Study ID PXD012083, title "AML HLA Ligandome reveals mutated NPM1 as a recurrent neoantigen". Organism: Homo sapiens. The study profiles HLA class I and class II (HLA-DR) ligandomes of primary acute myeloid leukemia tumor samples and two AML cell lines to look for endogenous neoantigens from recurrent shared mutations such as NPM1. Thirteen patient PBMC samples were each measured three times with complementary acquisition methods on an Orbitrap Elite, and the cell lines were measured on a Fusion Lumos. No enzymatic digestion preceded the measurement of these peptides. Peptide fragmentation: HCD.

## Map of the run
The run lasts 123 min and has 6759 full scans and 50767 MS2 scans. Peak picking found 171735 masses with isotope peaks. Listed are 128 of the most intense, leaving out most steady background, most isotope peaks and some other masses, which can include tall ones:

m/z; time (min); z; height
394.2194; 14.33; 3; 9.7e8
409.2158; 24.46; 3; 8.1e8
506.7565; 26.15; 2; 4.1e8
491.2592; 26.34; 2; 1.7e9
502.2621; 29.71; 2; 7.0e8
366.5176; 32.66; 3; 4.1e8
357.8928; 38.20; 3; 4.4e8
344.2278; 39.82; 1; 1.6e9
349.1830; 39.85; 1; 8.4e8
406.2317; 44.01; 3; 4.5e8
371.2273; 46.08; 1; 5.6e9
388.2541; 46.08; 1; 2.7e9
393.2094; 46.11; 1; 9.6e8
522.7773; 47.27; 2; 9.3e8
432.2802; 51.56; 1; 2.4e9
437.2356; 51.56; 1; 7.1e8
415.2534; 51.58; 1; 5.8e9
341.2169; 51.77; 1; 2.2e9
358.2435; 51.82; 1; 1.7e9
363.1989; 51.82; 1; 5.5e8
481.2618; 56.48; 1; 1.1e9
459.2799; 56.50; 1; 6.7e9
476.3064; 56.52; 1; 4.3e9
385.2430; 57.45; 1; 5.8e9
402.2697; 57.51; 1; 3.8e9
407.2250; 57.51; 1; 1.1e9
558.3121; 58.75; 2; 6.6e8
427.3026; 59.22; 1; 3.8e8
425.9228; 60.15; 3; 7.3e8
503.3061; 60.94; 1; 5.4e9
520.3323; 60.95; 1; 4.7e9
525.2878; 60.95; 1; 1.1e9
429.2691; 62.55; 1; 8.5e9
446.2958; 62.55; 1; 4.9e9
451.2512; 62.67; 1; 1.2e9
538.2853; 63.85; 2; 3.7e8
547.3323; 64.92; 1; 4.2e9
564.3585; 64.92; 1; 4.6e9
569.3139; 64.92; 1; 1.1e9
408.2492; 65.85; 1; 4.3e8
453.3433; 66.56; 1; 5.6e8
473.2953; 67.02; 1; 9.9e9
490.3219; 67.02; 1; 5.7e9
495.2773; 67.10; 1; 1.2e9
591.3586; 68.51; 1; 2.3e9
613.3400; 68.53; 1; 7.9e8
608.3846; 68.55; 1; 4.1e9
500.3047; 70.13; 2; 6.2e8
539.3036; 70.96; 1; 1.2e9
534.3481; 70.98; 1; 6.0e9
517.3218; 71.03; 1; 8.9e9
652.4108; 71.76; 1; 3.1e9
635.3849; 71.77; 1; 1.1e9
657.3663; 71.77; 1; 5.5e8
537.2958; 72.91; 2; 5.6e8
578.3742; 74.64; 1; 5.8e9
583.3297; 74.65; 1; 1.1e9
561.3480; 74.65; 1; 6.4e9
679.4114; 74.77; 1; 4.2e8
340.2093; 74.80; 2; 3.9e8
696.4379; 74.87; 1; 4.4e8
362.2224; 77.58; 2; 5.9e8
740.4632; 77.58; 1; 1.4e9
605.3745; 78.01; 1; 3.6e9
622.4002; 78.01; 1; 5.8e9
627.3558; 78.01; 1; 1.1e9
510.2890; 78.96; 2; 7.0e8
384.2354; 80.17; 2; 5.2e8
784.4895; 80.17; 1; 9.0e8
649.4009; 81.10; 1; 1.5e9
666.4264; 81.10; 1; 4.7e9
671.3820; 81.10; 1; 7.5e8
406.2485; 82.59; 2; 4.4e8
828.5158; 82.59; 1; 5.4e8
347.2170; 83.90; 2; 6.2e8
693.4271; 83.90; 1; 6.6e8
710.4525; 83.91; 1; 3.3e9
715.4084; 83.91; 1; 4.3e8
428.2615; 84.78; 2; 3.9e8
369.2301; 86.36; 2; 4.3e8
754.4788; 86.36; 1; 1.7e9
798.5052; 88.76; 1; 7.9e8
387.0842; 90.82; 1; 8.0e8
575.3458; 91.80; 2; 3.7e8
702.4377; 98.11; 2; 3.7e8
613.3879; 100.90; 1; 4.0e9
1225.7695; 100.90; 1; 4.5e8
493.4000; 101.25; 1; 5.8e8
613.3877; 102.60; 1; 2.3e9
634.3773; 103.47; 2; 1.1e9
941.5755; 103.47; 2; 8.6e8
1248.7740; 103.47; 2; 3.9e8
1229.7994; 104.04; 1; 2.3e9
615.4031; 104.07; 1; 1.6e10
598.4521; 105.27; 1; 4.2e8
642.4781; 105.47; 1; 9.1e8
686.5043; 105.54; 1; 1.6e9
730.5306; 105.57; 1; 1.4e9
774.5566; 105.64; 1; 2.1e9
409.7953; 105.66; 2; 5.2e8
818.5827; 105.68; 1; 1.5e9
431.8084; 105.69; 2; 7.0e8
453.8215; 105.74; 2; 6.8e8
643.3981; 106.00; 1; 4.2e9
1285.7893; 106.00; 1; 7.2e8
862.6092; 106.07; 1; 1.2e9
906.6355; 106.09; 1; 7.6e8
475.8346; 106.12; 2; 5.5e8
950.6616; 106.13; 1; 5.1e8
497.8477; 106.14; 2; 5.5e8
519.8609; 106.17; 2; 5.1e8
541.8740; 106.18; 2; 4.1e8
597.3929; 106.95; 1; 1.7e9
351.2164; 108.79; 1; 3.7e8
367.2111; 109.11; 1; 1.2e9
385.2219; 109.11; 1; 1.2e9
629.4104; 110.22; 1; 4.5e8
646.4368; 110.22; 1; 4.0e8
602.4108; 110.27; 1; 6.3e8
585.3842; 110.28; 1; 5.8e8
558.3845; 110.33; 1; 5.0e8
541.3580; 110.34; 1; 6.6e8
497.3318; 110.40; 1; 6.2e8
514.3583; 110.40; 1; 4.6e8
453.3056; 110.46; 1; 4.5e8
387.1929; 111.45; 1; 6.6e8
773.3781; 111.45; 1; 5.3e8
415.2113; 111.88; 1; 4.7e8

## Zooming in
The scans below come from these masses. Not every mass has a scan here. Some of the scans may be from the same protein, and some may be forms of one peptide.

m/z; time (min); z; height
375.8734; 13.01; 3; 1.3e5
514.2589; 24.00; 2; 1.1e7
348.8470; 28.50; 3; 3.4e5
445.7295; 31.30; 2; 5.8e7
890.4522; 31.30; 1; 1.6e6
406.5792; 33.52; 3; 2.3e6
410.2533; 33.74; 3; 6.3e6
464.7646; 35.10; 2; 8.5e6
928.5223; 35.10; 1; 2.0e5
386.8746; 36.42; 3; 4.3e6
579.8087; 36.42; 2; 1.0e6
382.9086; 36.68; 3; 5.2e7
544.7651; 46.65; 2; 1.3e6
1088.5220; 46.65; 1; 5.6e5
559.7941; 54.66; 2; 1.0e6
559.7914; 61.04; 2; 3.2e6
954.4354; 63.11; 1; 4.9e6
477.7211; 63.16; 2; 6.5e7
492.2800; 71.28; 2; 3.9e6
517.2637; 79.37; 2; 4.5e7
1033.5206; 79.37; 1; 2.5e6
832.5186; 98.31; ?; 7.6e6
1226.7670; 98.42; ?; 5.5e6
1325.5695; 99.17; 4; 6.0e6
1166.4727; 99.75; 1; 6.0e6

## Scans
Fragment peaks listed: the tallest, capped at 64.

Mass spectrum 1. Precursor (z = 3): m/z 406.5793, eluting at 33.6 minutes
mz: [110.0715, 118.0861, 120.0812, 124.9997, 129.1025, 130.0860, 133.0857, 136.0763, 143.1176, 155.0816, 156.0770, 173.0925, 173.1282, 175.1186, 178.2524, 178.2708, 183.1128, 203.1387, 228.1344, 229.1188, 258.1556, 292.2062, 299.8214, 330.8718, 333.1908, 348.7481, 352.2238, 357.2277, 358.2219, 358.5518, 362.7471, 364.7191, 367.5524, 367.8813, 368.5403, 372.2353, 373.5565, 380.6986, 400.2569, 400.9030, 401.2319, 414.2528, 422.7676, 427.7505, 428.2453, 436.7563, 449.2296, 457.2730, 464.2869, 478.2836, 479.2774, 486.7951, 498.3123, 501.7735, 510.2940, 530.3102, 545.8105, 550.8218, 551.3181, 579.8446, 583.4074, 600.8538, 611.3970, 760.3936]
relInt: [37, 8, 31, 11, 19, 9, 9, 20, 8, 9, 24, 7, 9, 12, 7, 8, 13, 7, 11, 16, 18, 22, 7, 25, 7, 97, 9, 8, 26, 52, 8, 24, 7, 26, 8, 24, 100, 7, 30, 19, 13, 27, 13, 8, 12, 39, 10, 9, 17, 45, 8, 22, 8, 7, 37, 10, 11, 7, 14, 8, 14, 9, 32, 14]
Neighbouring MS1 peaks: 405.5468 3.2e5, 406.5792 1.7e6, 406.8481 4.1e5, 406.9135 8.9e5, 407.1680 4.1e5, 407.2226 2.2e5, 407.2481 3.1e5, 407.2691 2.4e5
Assignments: no assignments
Proposed peptide: no peptide assigned

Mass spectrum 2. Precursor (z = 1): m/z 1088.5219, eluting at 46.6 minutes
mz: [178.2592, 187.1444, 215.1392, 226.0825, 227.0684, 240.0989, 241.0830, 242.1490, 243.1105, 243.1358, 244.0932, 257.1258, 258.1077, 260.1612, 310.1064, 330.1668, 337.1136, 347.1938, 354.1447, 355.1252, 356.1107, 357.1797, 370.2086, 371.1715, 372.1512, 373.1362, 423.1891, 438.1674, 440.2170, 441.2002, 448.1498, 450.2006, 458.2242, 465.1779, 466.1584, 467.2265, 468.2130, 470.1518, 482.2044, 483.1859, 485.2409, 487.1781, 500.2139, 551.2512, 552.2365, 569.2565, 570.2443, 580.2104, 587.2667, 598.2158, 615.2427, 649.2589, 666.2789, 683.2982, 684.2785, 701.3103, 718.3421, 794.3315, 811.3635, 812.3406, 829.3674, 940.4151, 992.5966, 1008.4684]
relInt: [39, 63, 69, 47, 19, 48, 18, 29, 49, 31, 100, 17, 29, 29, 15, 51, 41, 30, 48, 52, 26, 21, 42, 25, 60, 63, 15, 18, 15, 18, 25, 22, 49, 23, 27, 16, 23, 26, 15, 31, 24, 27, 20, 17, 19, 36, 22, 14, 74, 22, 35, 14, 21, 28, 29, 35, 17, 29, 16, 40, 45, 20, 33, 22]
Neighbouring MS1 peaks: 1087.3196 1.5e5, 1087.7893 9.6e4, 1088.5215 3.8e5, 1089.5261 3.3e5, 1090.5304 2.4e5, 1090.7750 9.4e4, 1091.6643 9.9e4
Assignments:
260.1612	y2+
215.1392	b2+
330.1668	b3+
458.2242	b4+
587.2667	b5+
701.3103	b6+
829.3674	b7+
242.1490	y2-H2O+
370.2086	y3-H2O+
485.2409	y4-NH3+
440.2170	b4-H2O+
441.2002	b4-NH3+
569.2565	b5-H2O+
570.2443	b5-NH3+
683.2982	b6-H2O+
684.2785	b6-NH3+
811.3635	b7-H2O+
812.3406	b7-NH3+
187.1444	a2+
355.1252	internal DQE-H2O
357.1797	internal LDQ
372.1512	internal QEN
373.1362	internal DQE
487.1781	internal DQEN
500.2139	internal QENQ
Proposed peptide: TLDQENQQL - 99%

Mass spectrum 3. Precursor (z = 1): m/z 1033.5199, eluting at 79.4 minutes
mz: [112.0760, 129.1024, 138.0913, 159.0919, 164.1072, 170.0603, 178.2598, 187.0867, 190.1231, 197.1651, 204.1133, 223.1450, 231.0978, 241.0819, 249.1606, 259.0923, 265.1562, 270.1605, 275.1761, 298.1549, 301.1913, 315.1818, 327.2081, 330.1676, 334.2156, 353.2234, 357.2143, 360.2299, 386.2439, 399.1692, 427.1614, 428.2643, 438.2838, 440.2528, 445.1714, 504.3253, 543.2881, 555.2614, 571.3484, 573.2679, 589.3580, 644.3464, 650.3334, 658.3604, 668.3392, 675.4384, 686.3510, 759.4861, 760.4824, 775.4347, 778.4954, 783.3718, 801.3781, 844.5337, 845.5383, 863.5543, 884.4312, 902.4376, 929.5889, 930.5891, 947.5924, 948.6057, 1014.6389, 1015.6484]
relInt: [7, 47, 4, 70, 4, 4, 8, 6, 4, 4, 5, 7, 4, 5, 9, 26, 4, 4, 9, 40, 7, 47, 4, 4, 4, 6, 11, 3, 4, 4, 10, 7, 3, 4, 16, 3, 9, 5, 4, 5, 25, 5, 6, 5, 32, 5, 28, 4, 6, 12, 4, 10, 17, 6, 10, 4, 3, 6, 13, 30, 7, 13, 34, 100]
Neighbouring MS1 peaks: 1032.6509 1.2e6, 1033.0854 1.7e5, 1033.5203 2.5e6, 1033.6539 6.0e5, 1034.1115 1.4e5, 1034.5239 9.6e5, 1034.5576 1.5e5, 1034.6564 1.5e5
Assignments:
589.3580	y5+
775.4347	y6+
259.0923	b2+
445.1714	b3+
573.2679	b4+
686.3510	b5+
801.3781	b6+
330.1676	y3-H2O+
571.3484	y5-H2O+
555.2614	b4-H2O+
668.3392	b5-H2O+
783.3718	b6-H2O+
231.0978	a2+
658.3604	a5+
357.2143	internal KLD
428.2643	internal WKL
159.0919	immonium W
Proposed peptide: EEWKLDTL - 99%

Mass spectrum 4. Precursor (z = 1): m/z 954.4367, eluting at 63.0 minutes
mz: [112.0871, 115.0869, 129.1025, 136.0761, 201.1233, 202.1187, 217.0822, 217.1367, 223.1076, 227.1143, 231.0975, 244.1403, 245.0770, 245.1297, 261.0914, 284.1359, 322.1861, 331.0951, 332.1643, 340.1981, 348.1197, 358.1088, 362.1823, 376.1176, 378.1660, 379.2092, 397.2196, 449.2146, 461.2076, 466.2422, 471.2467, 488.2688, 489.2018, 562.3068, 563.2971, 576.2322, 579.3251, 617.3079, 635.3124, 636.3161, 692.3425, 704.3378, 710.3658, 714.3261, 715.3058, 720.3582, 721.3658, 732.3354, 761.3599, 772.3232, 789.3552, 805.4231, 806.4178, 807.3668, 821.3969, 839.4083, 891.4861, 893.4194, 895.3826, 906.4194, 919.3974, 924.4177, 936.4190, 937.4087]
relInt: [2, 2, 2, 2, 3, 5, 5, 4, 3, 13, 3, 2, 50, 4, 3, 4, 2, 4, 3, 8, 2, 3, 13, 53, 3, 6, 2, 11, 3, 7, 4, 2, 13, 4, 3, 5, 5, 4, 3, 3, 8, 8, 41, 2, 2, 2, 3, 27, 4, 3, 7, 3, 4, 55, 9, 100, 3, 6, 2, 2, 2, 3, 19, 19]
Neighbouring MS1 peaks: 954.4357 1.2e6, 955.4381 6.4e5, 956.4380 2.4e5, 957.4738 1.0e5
Assignments:
223.1076	y2+
379.2092	y3+
466.2422	y4+
579.3251	y5+
710.3658	y6+
839.4083	y7+
245.0770	b2+
376.1176	b3+
489.2018	b4+
576.2322	b5+
732.3354	b6+
789.3552	b7+
449.2146	y4-NH3+
821.3969	y7-H2O+
714.3261	b6-H2O+
715.3058	b6-NH3+
772.3232	b7-NH3+
217.0822	a2+
348.1197	a3+
461.2076	a4+
704.3378	a6+
761.3599	a7+
936.4190	precursor-H2O+
937.4087	precursor-NH3+
201.1233	internal LS
217.1367	internal ML-CO
244.1403	internal SR
245.1297	internal ML
261.0914	internal EM
332.1643	internal MLS
488.2688	internal MLSR
112.0871	immonium R-NH3
Proposed peptide: DEMLSRGF - 99%

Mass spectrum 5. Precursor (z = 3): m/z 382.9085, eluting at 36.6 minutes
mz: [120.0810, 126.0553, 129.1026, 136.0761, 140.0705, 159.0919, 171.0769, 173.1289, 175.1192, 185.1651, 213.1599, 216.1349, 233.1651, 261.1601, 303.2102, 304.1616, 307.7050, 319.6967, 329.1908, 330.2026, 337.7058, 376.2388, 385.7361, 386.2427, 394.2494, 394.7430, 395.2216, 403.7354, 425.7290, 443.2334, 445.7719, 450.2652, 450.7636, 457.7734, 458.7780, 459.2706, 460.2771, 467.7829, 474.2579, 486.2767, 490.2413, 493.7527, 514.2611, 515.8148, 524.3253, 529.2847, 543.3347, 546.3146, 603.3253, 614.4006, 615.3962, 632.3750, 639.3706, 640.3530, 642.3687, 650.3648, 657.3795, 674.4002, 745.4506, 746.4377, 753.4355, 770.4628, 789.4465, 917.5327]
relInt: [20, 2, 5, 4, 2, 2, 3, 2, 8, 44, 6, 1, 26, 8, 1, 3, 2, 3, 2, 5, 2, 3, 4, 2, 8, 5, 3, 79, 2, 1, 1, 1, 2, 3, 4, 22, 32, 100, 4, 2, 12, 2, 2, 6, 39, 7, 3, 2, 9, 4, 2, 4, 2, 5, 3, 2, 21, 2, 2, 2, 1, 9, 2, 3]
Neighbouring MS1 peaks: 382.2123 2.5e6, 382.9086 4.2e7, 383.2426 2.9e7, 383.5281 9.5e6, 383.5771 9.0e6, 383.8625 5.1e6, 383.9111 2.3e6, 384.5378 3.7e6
Assignments:
303.2102	y2+
674.4002	y5+
337.7058	y5++
394.2494	y6++
467.7829	y7++
524.3253	y8++
213.1599	b2+
129.1026	y1-H2O+
543.3347	y4-NH3+
657.3795	y5-NH3+
329.1908	y5-NH3++
770.4628	y6-NH3+
385.7361	y6-NH3++
917.5327	y7-NH3+
458.7780	y7-H2O++
459.2706	y7-NH3++
515.8148	y8-NH3++
185.1651	a2+
233.1651	internal IF-CO
261.1601	internal IF
120.0810	immonium F
Proposed peptide: VIFINTRRK - 50% / VIFLNTRRK - 50%
These differ only by I and L, which have the same mass.

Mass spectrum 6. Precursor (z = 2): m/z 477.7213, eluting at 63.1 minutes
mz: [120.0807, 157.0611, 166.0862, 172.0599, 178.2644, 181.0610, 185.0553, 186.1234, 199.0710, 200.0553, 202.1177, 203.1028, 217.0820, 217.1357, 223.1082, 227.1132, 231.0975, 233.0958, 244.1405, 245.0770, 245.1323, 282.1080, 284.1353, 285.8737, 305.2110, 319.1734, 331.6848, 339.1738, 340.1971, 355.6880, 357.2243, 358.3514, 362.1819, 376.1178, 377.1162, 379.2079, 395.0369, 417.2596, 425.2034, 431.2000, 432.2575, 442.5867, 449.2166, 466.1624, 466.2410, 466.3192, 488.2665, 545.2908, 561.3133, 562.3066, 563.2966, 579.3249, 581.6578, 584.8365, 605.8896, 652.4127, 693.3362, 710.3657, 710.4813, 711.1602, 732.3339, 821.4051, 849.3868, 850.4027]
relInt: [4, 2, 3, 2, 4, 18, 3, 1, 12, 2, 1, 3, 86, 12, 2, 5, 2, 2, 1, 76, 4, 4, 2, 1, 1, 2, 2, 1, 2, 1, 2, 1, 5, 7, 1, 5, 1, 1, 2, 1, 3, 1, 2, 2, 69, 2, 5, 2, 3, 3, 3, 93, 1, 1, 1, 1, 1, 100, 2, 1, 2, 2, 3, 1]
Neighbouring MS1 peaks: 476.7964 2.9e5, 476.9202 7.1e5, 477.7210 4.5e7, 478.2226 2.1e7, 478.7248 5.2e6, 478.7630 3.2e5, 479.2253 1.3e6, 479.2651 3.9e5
The same neutral mass as scan 4, in a different charge state and at about the same time. The peaks in common include that scan's b2+, b3+, b6+, y2+, y3+, y4+, y5+ and y6+.
Assignments:
166.0862	y1+
223.1082	y2+
379.2079	y3+
466.2410	y4+
579.3249	y5+
710.3657	y6+
355.6880	y6++
245.0770	b2+
376.1178	b3+
732.3339	b6+
362.1819	y3-NH3+
449.2166	y4-NH3+
561.3133	y5-H2O+
693.3362	y6-NH3+
821.4051	y7-H2O+
217.0820	a2+
217.1357	internal ML-CO
244.1405	internal SR
245.1323	internal ML
357.2243	internal LSR
488.2665	internal MLSR
120.0807	immonium F
Proposed peptide: DEMLSRGF - 99%

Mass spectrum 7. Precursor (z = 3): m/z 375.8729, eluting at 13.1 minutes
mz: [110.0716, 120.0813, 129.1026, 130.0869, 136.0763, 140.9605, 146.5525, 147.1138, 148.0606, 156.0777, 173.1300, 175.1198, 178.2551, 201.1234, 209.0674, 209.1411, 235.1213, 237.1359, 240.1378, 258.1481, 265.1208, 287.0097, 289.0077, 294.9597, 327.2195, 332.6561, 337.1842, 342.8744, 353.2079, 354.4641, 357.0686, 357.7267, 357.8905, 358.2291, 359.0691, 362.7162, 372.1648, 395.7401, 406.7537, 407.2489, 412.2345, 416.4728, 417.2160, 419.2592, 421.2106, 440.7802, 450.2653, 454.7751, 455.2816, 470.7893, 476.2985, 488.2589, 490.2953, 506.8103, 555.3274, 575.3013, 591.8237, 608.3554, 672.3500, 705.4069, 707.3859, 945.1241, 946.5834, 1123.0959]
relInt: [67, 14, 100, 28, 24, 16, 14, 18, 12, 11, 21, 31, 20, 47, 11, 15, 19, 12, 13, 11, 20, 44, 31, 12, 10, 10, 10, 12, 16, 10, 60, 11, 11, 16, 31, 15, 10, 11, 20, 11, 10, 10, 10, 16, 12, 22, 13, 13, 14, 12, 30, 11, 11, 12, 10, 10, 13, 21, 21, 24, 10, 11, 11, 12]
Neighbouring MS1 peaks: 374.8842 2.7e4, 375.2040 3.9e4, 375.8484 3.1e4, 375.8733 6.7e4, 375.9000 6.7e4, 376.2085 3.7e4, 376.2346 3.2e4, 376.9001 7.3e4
Assignments:
147.1138	y1+
608.3554	y5+
705.4069	y6+
353.2079	y6++
258.1481	b2+
421.2106	b3+
129.1026	y1-H2O+
130.0869	y1-NH3+
240.1378	b2-H2O+
110.0716	immonium H
136.0763	immonium Y
Proposed peptide: KEYPPHVQK - 80%

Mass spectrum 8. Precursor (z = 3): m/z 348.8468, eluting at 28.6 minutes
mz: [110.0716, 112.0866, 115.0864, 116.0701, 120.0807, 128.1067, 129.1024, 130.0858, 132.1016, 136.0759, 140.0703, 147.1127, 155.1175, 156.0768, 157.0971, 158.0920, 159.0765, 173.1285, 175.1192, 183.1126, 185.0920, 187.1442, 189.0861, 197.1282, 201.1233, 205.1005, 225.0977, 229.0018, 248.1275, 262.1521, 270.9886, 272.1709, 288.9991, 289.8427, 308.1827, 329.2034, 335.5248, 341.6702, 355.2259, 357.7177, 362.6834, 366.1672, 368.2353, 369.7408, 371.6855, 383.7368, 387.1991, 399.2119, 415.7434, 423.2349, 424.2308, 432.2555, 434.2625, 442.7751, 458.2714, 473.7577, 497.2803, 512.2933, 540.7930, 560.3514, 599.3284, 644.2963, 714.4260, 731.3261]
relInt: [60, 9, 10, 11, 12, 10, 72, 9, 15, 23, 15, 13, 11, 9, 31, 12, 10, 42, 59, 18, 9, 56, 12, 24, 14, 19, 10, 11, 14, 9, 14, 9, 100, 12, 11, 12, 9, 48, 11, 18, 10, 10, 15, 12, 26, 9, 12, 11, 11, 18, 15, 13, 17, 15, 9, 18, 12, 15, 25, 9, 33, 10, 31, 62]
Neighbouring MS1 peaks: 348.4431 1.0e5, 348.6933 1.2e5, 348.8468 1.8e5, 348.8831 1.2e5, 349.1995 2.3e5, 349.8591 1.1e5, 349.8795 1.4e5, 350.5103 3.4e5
Assignments:
156.0768	y1+
399.2119	y3+
644.2963	y5+
731.3261	y6+
366.1672	y6++
201.1233	b2+
183.1126	b2-H2O+
173.1285	a2+
110.0716	immonium H
112.0866	immonium R-NH3
Proposed peptide: SLLSNMSRH - 85%

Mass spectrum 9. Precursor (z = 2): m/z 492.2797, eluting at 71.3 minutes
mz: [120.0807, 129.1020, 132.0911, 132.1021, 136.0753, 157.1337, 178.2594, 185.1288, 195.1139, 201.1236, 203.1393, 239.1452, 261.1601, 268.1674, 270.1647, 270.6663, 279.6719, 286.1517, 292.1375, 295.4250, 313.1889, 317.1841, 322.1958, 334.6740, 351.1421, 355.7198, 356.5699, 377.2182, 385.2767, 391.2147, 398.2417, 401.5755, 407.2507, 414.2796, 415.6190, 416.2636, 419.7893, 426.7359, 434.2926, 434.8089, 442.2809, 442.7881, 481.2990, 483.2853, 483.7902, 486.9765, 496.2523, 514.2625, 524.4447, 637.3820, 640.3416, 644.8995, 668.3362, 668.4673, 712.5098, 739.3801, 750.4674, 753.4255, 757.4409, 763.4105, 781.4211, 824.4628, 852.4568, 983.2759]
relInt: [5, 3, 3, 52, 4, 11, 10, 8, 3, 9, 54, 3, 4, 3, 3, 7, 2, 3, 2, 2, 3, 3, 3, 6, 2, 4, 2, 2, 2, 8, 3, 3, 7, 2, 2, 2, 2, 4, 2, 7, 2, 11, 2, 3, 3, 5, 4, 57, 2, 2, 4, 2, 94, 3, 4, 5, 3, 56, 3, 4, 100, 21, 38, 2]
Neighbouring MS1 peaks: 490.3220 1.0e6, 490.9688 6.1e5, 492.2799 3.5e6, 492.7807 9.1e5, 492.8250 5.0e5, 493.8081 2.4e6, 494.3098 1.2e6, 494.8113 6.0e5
Assignments:
132.1021	y1+
203.1393	y2+
286.1517	b2+
514.2625	b4+
668.3362	b6+
334.6740	b6++
781.4211	b7+
391.2147	b7++
852.4568	b8+
426.7359	b8++
185.1288	y2-H2O+
496.2523	b4-H2O+
763.4105	b7-H2O+
640.3416	a6+
753.4255	a7+
824.4628	a8+
268.1674	internal PGL
Proposed peptide: ERLDPGLAL - 90%

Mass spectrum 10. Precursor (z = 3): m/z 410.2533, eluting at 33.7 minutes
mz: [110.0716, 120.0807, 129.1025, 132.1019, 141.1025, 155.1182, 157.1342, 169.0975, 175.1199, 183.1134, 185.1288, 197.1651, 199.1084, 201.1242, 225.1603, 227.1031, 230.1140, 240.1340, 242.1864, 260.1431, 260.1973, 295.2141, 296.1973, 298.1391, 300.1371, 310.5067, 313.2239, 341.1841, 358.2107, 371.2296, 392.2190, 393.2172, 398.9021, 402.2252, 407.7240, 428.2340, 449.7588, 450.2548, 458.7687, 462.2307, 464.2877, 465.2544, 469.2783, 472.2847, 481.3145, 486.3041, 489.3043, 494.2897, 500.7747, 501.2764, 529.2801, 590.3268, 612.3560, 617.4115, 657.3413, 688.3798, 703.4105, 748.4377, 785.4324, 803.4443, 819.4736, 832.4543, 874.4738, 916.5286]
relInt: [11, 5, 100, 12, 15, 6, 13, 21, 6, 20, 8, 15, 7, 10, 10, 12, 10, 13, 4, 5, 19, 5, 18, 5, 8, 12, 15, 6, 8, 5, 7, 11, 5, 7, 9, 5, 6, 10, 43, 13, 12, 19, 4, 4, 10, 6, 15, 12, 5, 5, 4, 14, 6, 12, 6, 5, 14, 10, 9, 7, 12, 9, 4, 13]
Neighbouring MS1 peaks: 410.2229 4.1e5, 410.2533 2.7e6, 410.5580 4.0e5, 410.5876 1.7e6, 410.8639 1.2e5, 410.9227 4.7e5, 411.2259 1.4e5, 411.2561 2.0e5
Assignments:
132.1019	y1+
260.1973	y2+
489.3043	y4+
748.4377	y6+
819.4736	y7+
916.5286	y8+
458.7687	y8++
494.2897	y9++
242.1864	b2+
313.2239	b3+
481.3145	b5+
612.3560	b6+
371.2296	y3-NH3+
449.7588	y8-H2O++
450.2548	y8-NH3++
225.1603	b2-NH3+
295.2141	b3-H2O+
296.1973	b3-NH3+
464.2877	b5-NH3+
240.1340	internal APA
300.1371	internal PAM
358.2107	internal KTQ
428.2340	internal PAMK
486.3041	internal KTQK
529.2801	internal PAMKT
657.3413	internal PAMKTQ
Proposed peptide: KLAPAMKTQKL - 99%

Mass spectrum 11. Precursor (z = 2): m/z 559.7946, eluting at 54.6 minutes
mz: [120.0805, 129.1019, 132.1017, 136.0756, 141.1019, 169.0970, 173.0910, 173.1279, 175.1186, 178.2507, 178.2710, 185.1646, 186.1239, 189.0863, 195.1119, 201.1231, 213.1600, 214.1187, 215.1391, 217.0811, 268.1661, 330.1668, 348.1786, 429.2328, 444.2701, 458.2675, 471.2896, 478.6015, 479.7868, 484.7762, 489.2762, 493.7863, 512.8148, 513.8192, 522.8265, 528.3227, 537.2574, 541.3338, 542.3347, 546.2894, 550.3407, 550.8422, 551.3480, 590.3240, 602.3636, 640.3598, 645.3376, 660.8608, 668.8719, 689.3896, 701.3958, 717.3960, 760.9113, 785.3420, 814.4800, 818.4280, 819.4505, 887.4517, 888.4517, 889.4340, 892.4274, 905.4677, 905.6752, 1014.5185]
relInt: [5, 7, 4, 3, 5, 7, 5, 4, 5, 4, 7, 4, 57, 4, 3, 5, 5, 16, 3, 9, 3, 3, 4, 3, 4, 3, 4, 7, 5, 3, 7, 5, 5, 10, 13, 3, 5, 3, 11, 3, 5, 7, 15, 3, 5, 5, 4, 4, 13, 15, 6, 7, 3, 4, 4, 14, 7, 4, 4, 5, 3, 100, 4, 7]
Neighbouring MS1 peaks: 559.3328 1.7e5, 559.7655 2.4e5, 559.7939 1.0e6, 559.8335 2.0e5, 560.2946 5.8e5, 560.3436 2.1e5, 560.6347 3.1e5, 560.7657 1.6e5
Assignments:
175.1186	y1+
489.2762	y4+
602.3636	y5+
689.3896	y6+
818.4280	y7+
905.4677	y8+
214.1187	b2+
887.4517	y8-H2O+
888.4517	y8-NH3+
186.1239	a2+
173.1279	internal SL-CO
189.0863	internal SE-CO
201.1231	internal SL
217.0811	internal SE
330.1668	internal ESL
Proposed peptide: NVSESLNSLR - 99%

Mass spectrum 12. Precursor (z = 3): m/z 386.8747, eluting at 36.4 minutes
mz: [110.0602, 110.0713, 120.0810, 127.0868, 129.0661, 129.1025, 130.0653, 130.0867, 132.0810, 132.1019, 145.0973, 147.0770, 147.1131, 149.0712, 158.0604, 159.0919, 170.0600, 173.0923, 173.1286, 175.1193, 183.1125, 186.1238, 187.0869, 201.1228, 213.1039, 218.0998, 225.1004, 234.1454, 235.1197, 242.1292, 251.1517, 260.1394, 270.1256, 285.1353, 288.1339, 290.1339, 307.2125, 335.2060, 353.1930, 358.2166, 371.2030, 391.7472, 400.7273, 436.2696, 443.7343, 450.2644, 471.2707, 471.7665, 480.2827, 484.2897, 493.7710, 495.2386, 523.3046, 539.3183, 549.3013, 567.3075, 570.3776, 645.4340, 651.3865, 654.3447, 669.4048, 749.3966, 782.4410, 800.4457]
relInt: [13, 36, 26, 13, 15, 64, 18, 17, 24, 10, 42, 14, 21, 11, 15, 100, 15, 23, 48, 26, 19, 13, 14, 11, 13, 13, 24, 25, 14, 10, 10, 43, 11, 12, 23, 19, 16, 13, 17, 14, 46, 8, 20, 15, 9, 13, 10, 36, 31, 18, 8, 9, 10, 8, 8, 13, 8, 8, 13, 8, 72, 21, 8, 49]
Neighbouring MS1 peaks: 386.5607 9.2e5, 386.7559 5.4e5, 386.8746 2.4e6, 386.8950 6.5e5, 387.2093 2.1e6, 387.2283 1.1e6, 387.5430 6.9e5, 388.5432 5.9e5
Assignments:
147.1131	y1+
234.1454	y2+
371.2030	y3+
484.2897	y4+
669.4048	y6+
335.2060	y6++
800.4457	y7+
400.7273	y7++
493.7710	y8++
173.0923	b2+
129.1025	y1-H2O+
130.0867	y1-NH3+
353.1930	y3-H2O+
782.4410	y7-H2O+
145.0973	a2+
436.2696	internal GKIH
110.0713	immonium H
159.0919	immonium W
Proposed peptide: ATWMGKIHSK - 99%

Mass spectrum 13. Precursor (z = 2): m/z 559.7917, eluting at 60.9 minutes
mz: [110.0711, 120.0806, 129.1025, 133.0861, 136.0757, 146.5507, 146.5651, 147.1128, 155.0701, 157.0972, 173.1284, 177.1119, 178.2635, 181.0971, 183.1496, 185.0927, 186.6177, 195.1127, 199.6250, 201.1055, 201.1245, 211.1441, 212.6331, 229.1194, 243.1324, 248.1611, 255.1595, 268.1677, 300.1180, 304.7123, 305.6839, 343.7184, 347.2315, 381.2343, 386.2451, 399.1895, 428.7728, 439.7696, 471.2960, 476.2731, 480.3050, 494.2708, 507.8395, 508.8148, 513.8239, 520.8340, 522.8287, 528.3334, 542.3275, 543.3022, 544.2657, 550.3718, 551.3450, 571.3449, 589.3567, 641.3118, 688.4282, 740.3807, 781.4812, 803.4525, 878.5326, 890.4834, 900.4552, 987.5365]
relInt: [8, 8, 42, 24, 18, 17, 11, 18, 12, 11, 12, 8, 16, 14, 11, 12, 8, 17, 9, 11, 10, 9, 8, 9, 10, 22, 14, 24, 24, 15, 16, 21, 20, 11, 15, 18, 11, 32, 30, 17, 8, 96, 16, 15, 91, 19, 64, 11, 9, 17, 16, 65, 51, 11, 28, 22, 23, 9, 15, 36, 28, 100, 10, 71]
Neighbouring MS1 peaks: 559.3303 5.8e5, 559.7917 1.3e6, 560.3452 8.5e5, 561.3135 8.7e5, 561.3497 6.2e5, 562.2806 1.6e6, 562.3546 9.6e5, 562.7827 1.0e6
Assignments:
147.1128	y1+
248.1611	y2+
347.2315	y3+
476.2731	y4+
589.3567	y5+
688.4282	y6+
803.4525	y7+
890.4834	y8+
987.5365	y9+
494.2708	y9++
129.1025	y1-H2O+
571.3449	y5-H2O+
201.1055	a2+
300.1180	internal PSD
399.1895	internal PSDV
641.3118	internal PSDVLE
Proposed peptide: MPSDVLEVTK - 99%

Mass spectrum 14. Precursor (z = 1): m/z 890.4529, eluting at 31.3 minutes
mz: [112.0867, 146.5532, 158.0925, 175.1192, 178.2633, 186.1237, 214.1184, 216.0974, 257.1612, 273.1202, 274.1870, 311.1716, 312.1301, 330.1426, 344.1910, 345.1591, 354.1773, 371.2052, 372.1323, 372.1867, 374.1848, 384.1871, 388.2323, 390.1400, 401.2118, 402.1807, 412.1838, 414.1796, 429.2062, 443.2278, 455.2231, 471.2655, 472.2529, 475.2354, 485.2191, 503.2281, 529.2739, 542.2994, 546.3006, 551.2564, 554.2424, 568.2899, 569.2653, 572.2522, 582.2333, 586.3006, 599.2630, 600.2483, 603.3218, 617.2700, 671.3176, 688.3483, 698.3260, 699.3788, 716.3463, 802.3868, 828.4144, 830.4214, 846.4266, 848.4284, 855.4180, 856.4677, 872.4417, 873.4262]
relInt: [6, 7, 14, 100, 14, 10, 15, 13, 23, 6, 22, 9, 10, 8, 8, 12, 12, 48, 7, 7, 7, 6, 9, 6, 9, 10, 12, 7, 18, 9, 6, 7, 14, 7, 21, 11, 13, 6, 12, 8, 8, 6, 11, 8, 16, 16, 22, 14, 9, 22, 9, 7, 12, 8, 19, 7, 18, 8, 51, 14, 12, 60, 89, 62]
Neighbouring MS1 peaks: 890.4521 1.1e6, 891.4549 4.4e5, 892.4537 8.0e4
Assignments:
175.1192	y1+
274.1870	y2+
388.2323	y3+
546.3006	y5+
603.3218	y6+
345.1591	b4+
402.1807	b5+
503.2281	b6+
617.2700	b7+
716.3463	b8+
471.2655	y4-H2O+
472.2529	y4-NH3+
529.2739	y5-NH3+
586.3006	y6-NH3+
699.3788	y7-NH3+
802.3868	y8-NH3+
485.2191	b6-H2O+
599.2630	b7-H2O+
600.2483	b7-NH3+
698.3260	b8-H2O+
374.1848	a5+
475.2354	a6+
688.3483	a8+
872.4417	precursor-H2O+
873.4262	precursor-NH3+
186.1237	internal NV-CO
214.1184	internal NV
216.0974	internal TN
273.1202	internal GTN
330.1426	internal GGTN
372.1867	internal GTNV
112.0867	immonium R-NH3
Proposed peptide: ACIGGTNVR - 99%

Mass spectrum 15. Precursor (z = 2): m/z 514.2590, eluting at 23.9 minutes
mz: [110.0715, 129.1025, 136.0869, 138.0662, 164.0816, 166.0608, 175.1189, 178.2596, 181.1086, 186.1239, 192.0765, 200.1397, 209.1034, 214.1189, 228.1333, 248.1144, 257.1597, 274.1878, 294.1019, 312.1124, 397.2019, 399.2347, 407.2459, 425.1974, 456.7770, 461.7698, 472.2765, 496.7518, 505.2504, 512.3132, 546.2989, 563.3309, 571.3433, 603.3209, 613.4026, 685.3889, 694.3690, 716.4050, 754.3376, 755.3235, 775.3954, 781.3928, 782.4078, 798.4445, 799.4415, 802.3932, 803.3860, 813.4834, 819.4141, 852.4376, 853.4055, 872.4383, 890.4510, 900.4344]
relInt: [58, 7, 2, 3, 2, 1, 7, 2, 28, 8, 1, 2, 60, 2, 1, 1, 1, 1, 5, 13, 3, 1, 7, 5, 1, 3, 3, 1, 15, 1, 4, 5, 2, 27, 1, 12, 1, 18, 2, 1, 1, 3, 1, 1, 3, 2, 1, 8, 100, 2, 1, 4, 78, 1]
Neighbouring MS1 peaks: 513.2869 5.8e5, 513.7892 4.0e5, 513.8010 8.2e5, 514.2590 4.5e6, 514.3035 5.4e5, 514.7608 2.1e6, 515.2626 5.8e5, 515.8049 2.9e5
Compared with scan 14, the neutral mass is about 137.06 Da heavier. The peaks in common include scan 14's y1+, y2+, y5+ and y6+. Moved by the same mass: scan 14's b7+ to 754.3376 (b8+ here), b8+ to 853.4055 (b9+ here).
Assignments:
175.1189	y1+
274.1878	y2+
546.2989	y5+
603.3209	y6+
716.4050	y7+
819.4141	y8+
890.4510	y9+
209.1034	b2+
312.1124	b3+
425.1974	b4+
754.3376	b8+
853.4055	b9+
257.1597	y2-NH3+
802.3932	y8-NH3+
872.4383	y9-H2O+
294.1019	b3-H2O+
181.1086	a2+
397.2019	a4+
505.2504	precursor-H2O++
186.1239	internal NV-CO
214.1189	internal NV
228.1333	internal IGG
110.0715	immonium H
Proposed peptide: HACIGGTNVR - 99%

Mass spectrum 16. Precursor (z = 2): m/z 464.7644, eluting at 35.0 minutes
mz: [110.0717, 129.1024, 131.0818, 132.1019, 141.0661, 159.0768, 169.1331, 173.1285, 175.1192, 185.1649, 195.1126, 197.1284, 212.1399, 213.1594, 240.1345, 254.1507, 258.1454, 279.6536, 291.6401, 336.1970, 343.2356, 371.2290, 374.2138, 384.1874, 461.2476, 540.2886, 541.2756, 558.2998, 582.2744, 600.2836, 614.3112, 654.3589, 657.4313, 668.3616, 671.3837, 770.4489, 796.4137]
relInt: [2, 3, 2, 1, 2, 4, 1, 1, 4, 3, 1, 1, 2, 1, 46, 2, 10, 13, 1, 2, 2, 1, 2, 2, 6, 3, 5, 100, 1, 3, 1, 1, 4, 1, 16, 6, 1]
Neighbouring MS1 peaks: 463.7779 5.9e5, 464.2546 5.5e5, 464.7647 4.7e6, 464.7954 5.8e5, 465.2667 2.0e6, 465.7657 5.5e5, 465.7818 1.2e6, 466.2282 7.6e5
Assignments:
175.1192	y1+
374.2138	y3+
461.2476	y4+
558.2998	y5+
279.6536	y5++
671.3837	y6+
336.1970	y6++
770.4489	y7+
159.0768	b2+
258.1454	b3+
371.2290	b4+
540.2886	y5-H2O+
541.2756	y5-NH3+
654.3589	y6-NH3+
141.0661	b2-H2O+
240.1345	b3-H2O+
131.0818	a2+
343.2356	a4+
185.1649	internal VL-CO
213.1594	internal VL
384.1874	internal PSAQ
Proposed peptide: GTVLPSAQR - 99%

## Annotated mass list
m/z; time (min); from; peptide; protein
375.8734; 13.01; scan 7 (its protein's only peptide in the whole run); KEYPPHVQK (uncertain); SENP6, if the peptide is right (rests on one peptide)
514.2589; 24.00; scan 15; HACIGGTNVR; EIF4A1 (or a close relative)
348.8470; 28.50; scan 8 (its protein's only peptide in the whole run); SLLSNMSRH; PKP1 (rests on one peptide)
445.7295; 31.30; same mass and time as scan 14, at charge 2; ACIGGTNVR; EIF4A1 (or a close relative)
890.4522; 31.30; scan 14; ACIGGTNVR; EIF4A1 (or a close relative)
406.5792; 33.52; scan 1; unknown; -
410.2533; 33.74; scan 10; KLAPAMKTQKL; PRR14L
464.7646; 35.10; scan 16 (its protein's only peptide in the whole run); GTVLPSAQR; LGALS9B (or a close relative) (rests on one peptide)
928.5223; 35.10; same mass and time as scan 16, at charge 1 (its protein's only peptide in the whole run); GTVLPSAQR; LGALS9B (or a close relative) (rests on one peptide)
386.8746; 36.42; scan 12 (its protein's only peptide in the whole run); ATWMGKIHSK; PEPD (rests on one peptide)
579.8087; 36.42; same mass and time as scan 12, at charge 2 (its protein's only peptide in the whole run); ATWMGKIHSK; PEPD (rests on one peptide)
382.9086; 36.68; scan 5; VIFINTRRK (I or L uncertain); EIF4A1 (or a close relative)
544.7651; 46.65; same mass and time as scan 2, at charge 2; TLDQENQQL; KIFC1
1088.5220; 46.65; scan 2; TLDQENQQL; KIFC1
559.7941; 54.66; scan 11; NVSESLNSLR; KIFC1
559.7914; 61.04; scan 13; MPSDVLEVTK; EIF4A1
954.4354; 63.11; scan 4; DEMLSRGF; EIF4A1 (or a close relative)
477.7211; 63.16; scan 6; DEMLSRGF; EIF4A1 (or a close relative)
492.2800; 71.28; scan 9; ERLDPGLAL; KIFC1
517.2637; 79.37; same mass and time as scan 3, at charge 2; EEWKLDTL; EIF4A1 (or a close relative)
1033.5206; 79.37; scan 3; EEWKLDTL; EIF4A1 (or a close relative)
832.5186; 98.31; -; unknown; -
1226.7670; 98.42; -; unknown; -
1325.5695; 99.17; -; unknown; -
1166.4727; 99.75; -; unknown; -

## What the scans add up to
- Scans 2, 9 and 11: 3 peptides of Kinesin-like protein KIFC1 (KIFC1, Q9BW19). These scans cover residues 159-167, 570-578 and 646-655 of its 673 residues.
- Scans 3, 4, 5, 6, 13, 14 and 15: 6 peptides of Eukaryotic initiation factor 4A-I (EIF4A1, P60842). These scans cover residues 132-141, 185-192, 216-225, 256-263 and 276-284 of its 406 residues. 5 of the peptides could also come from a close relative.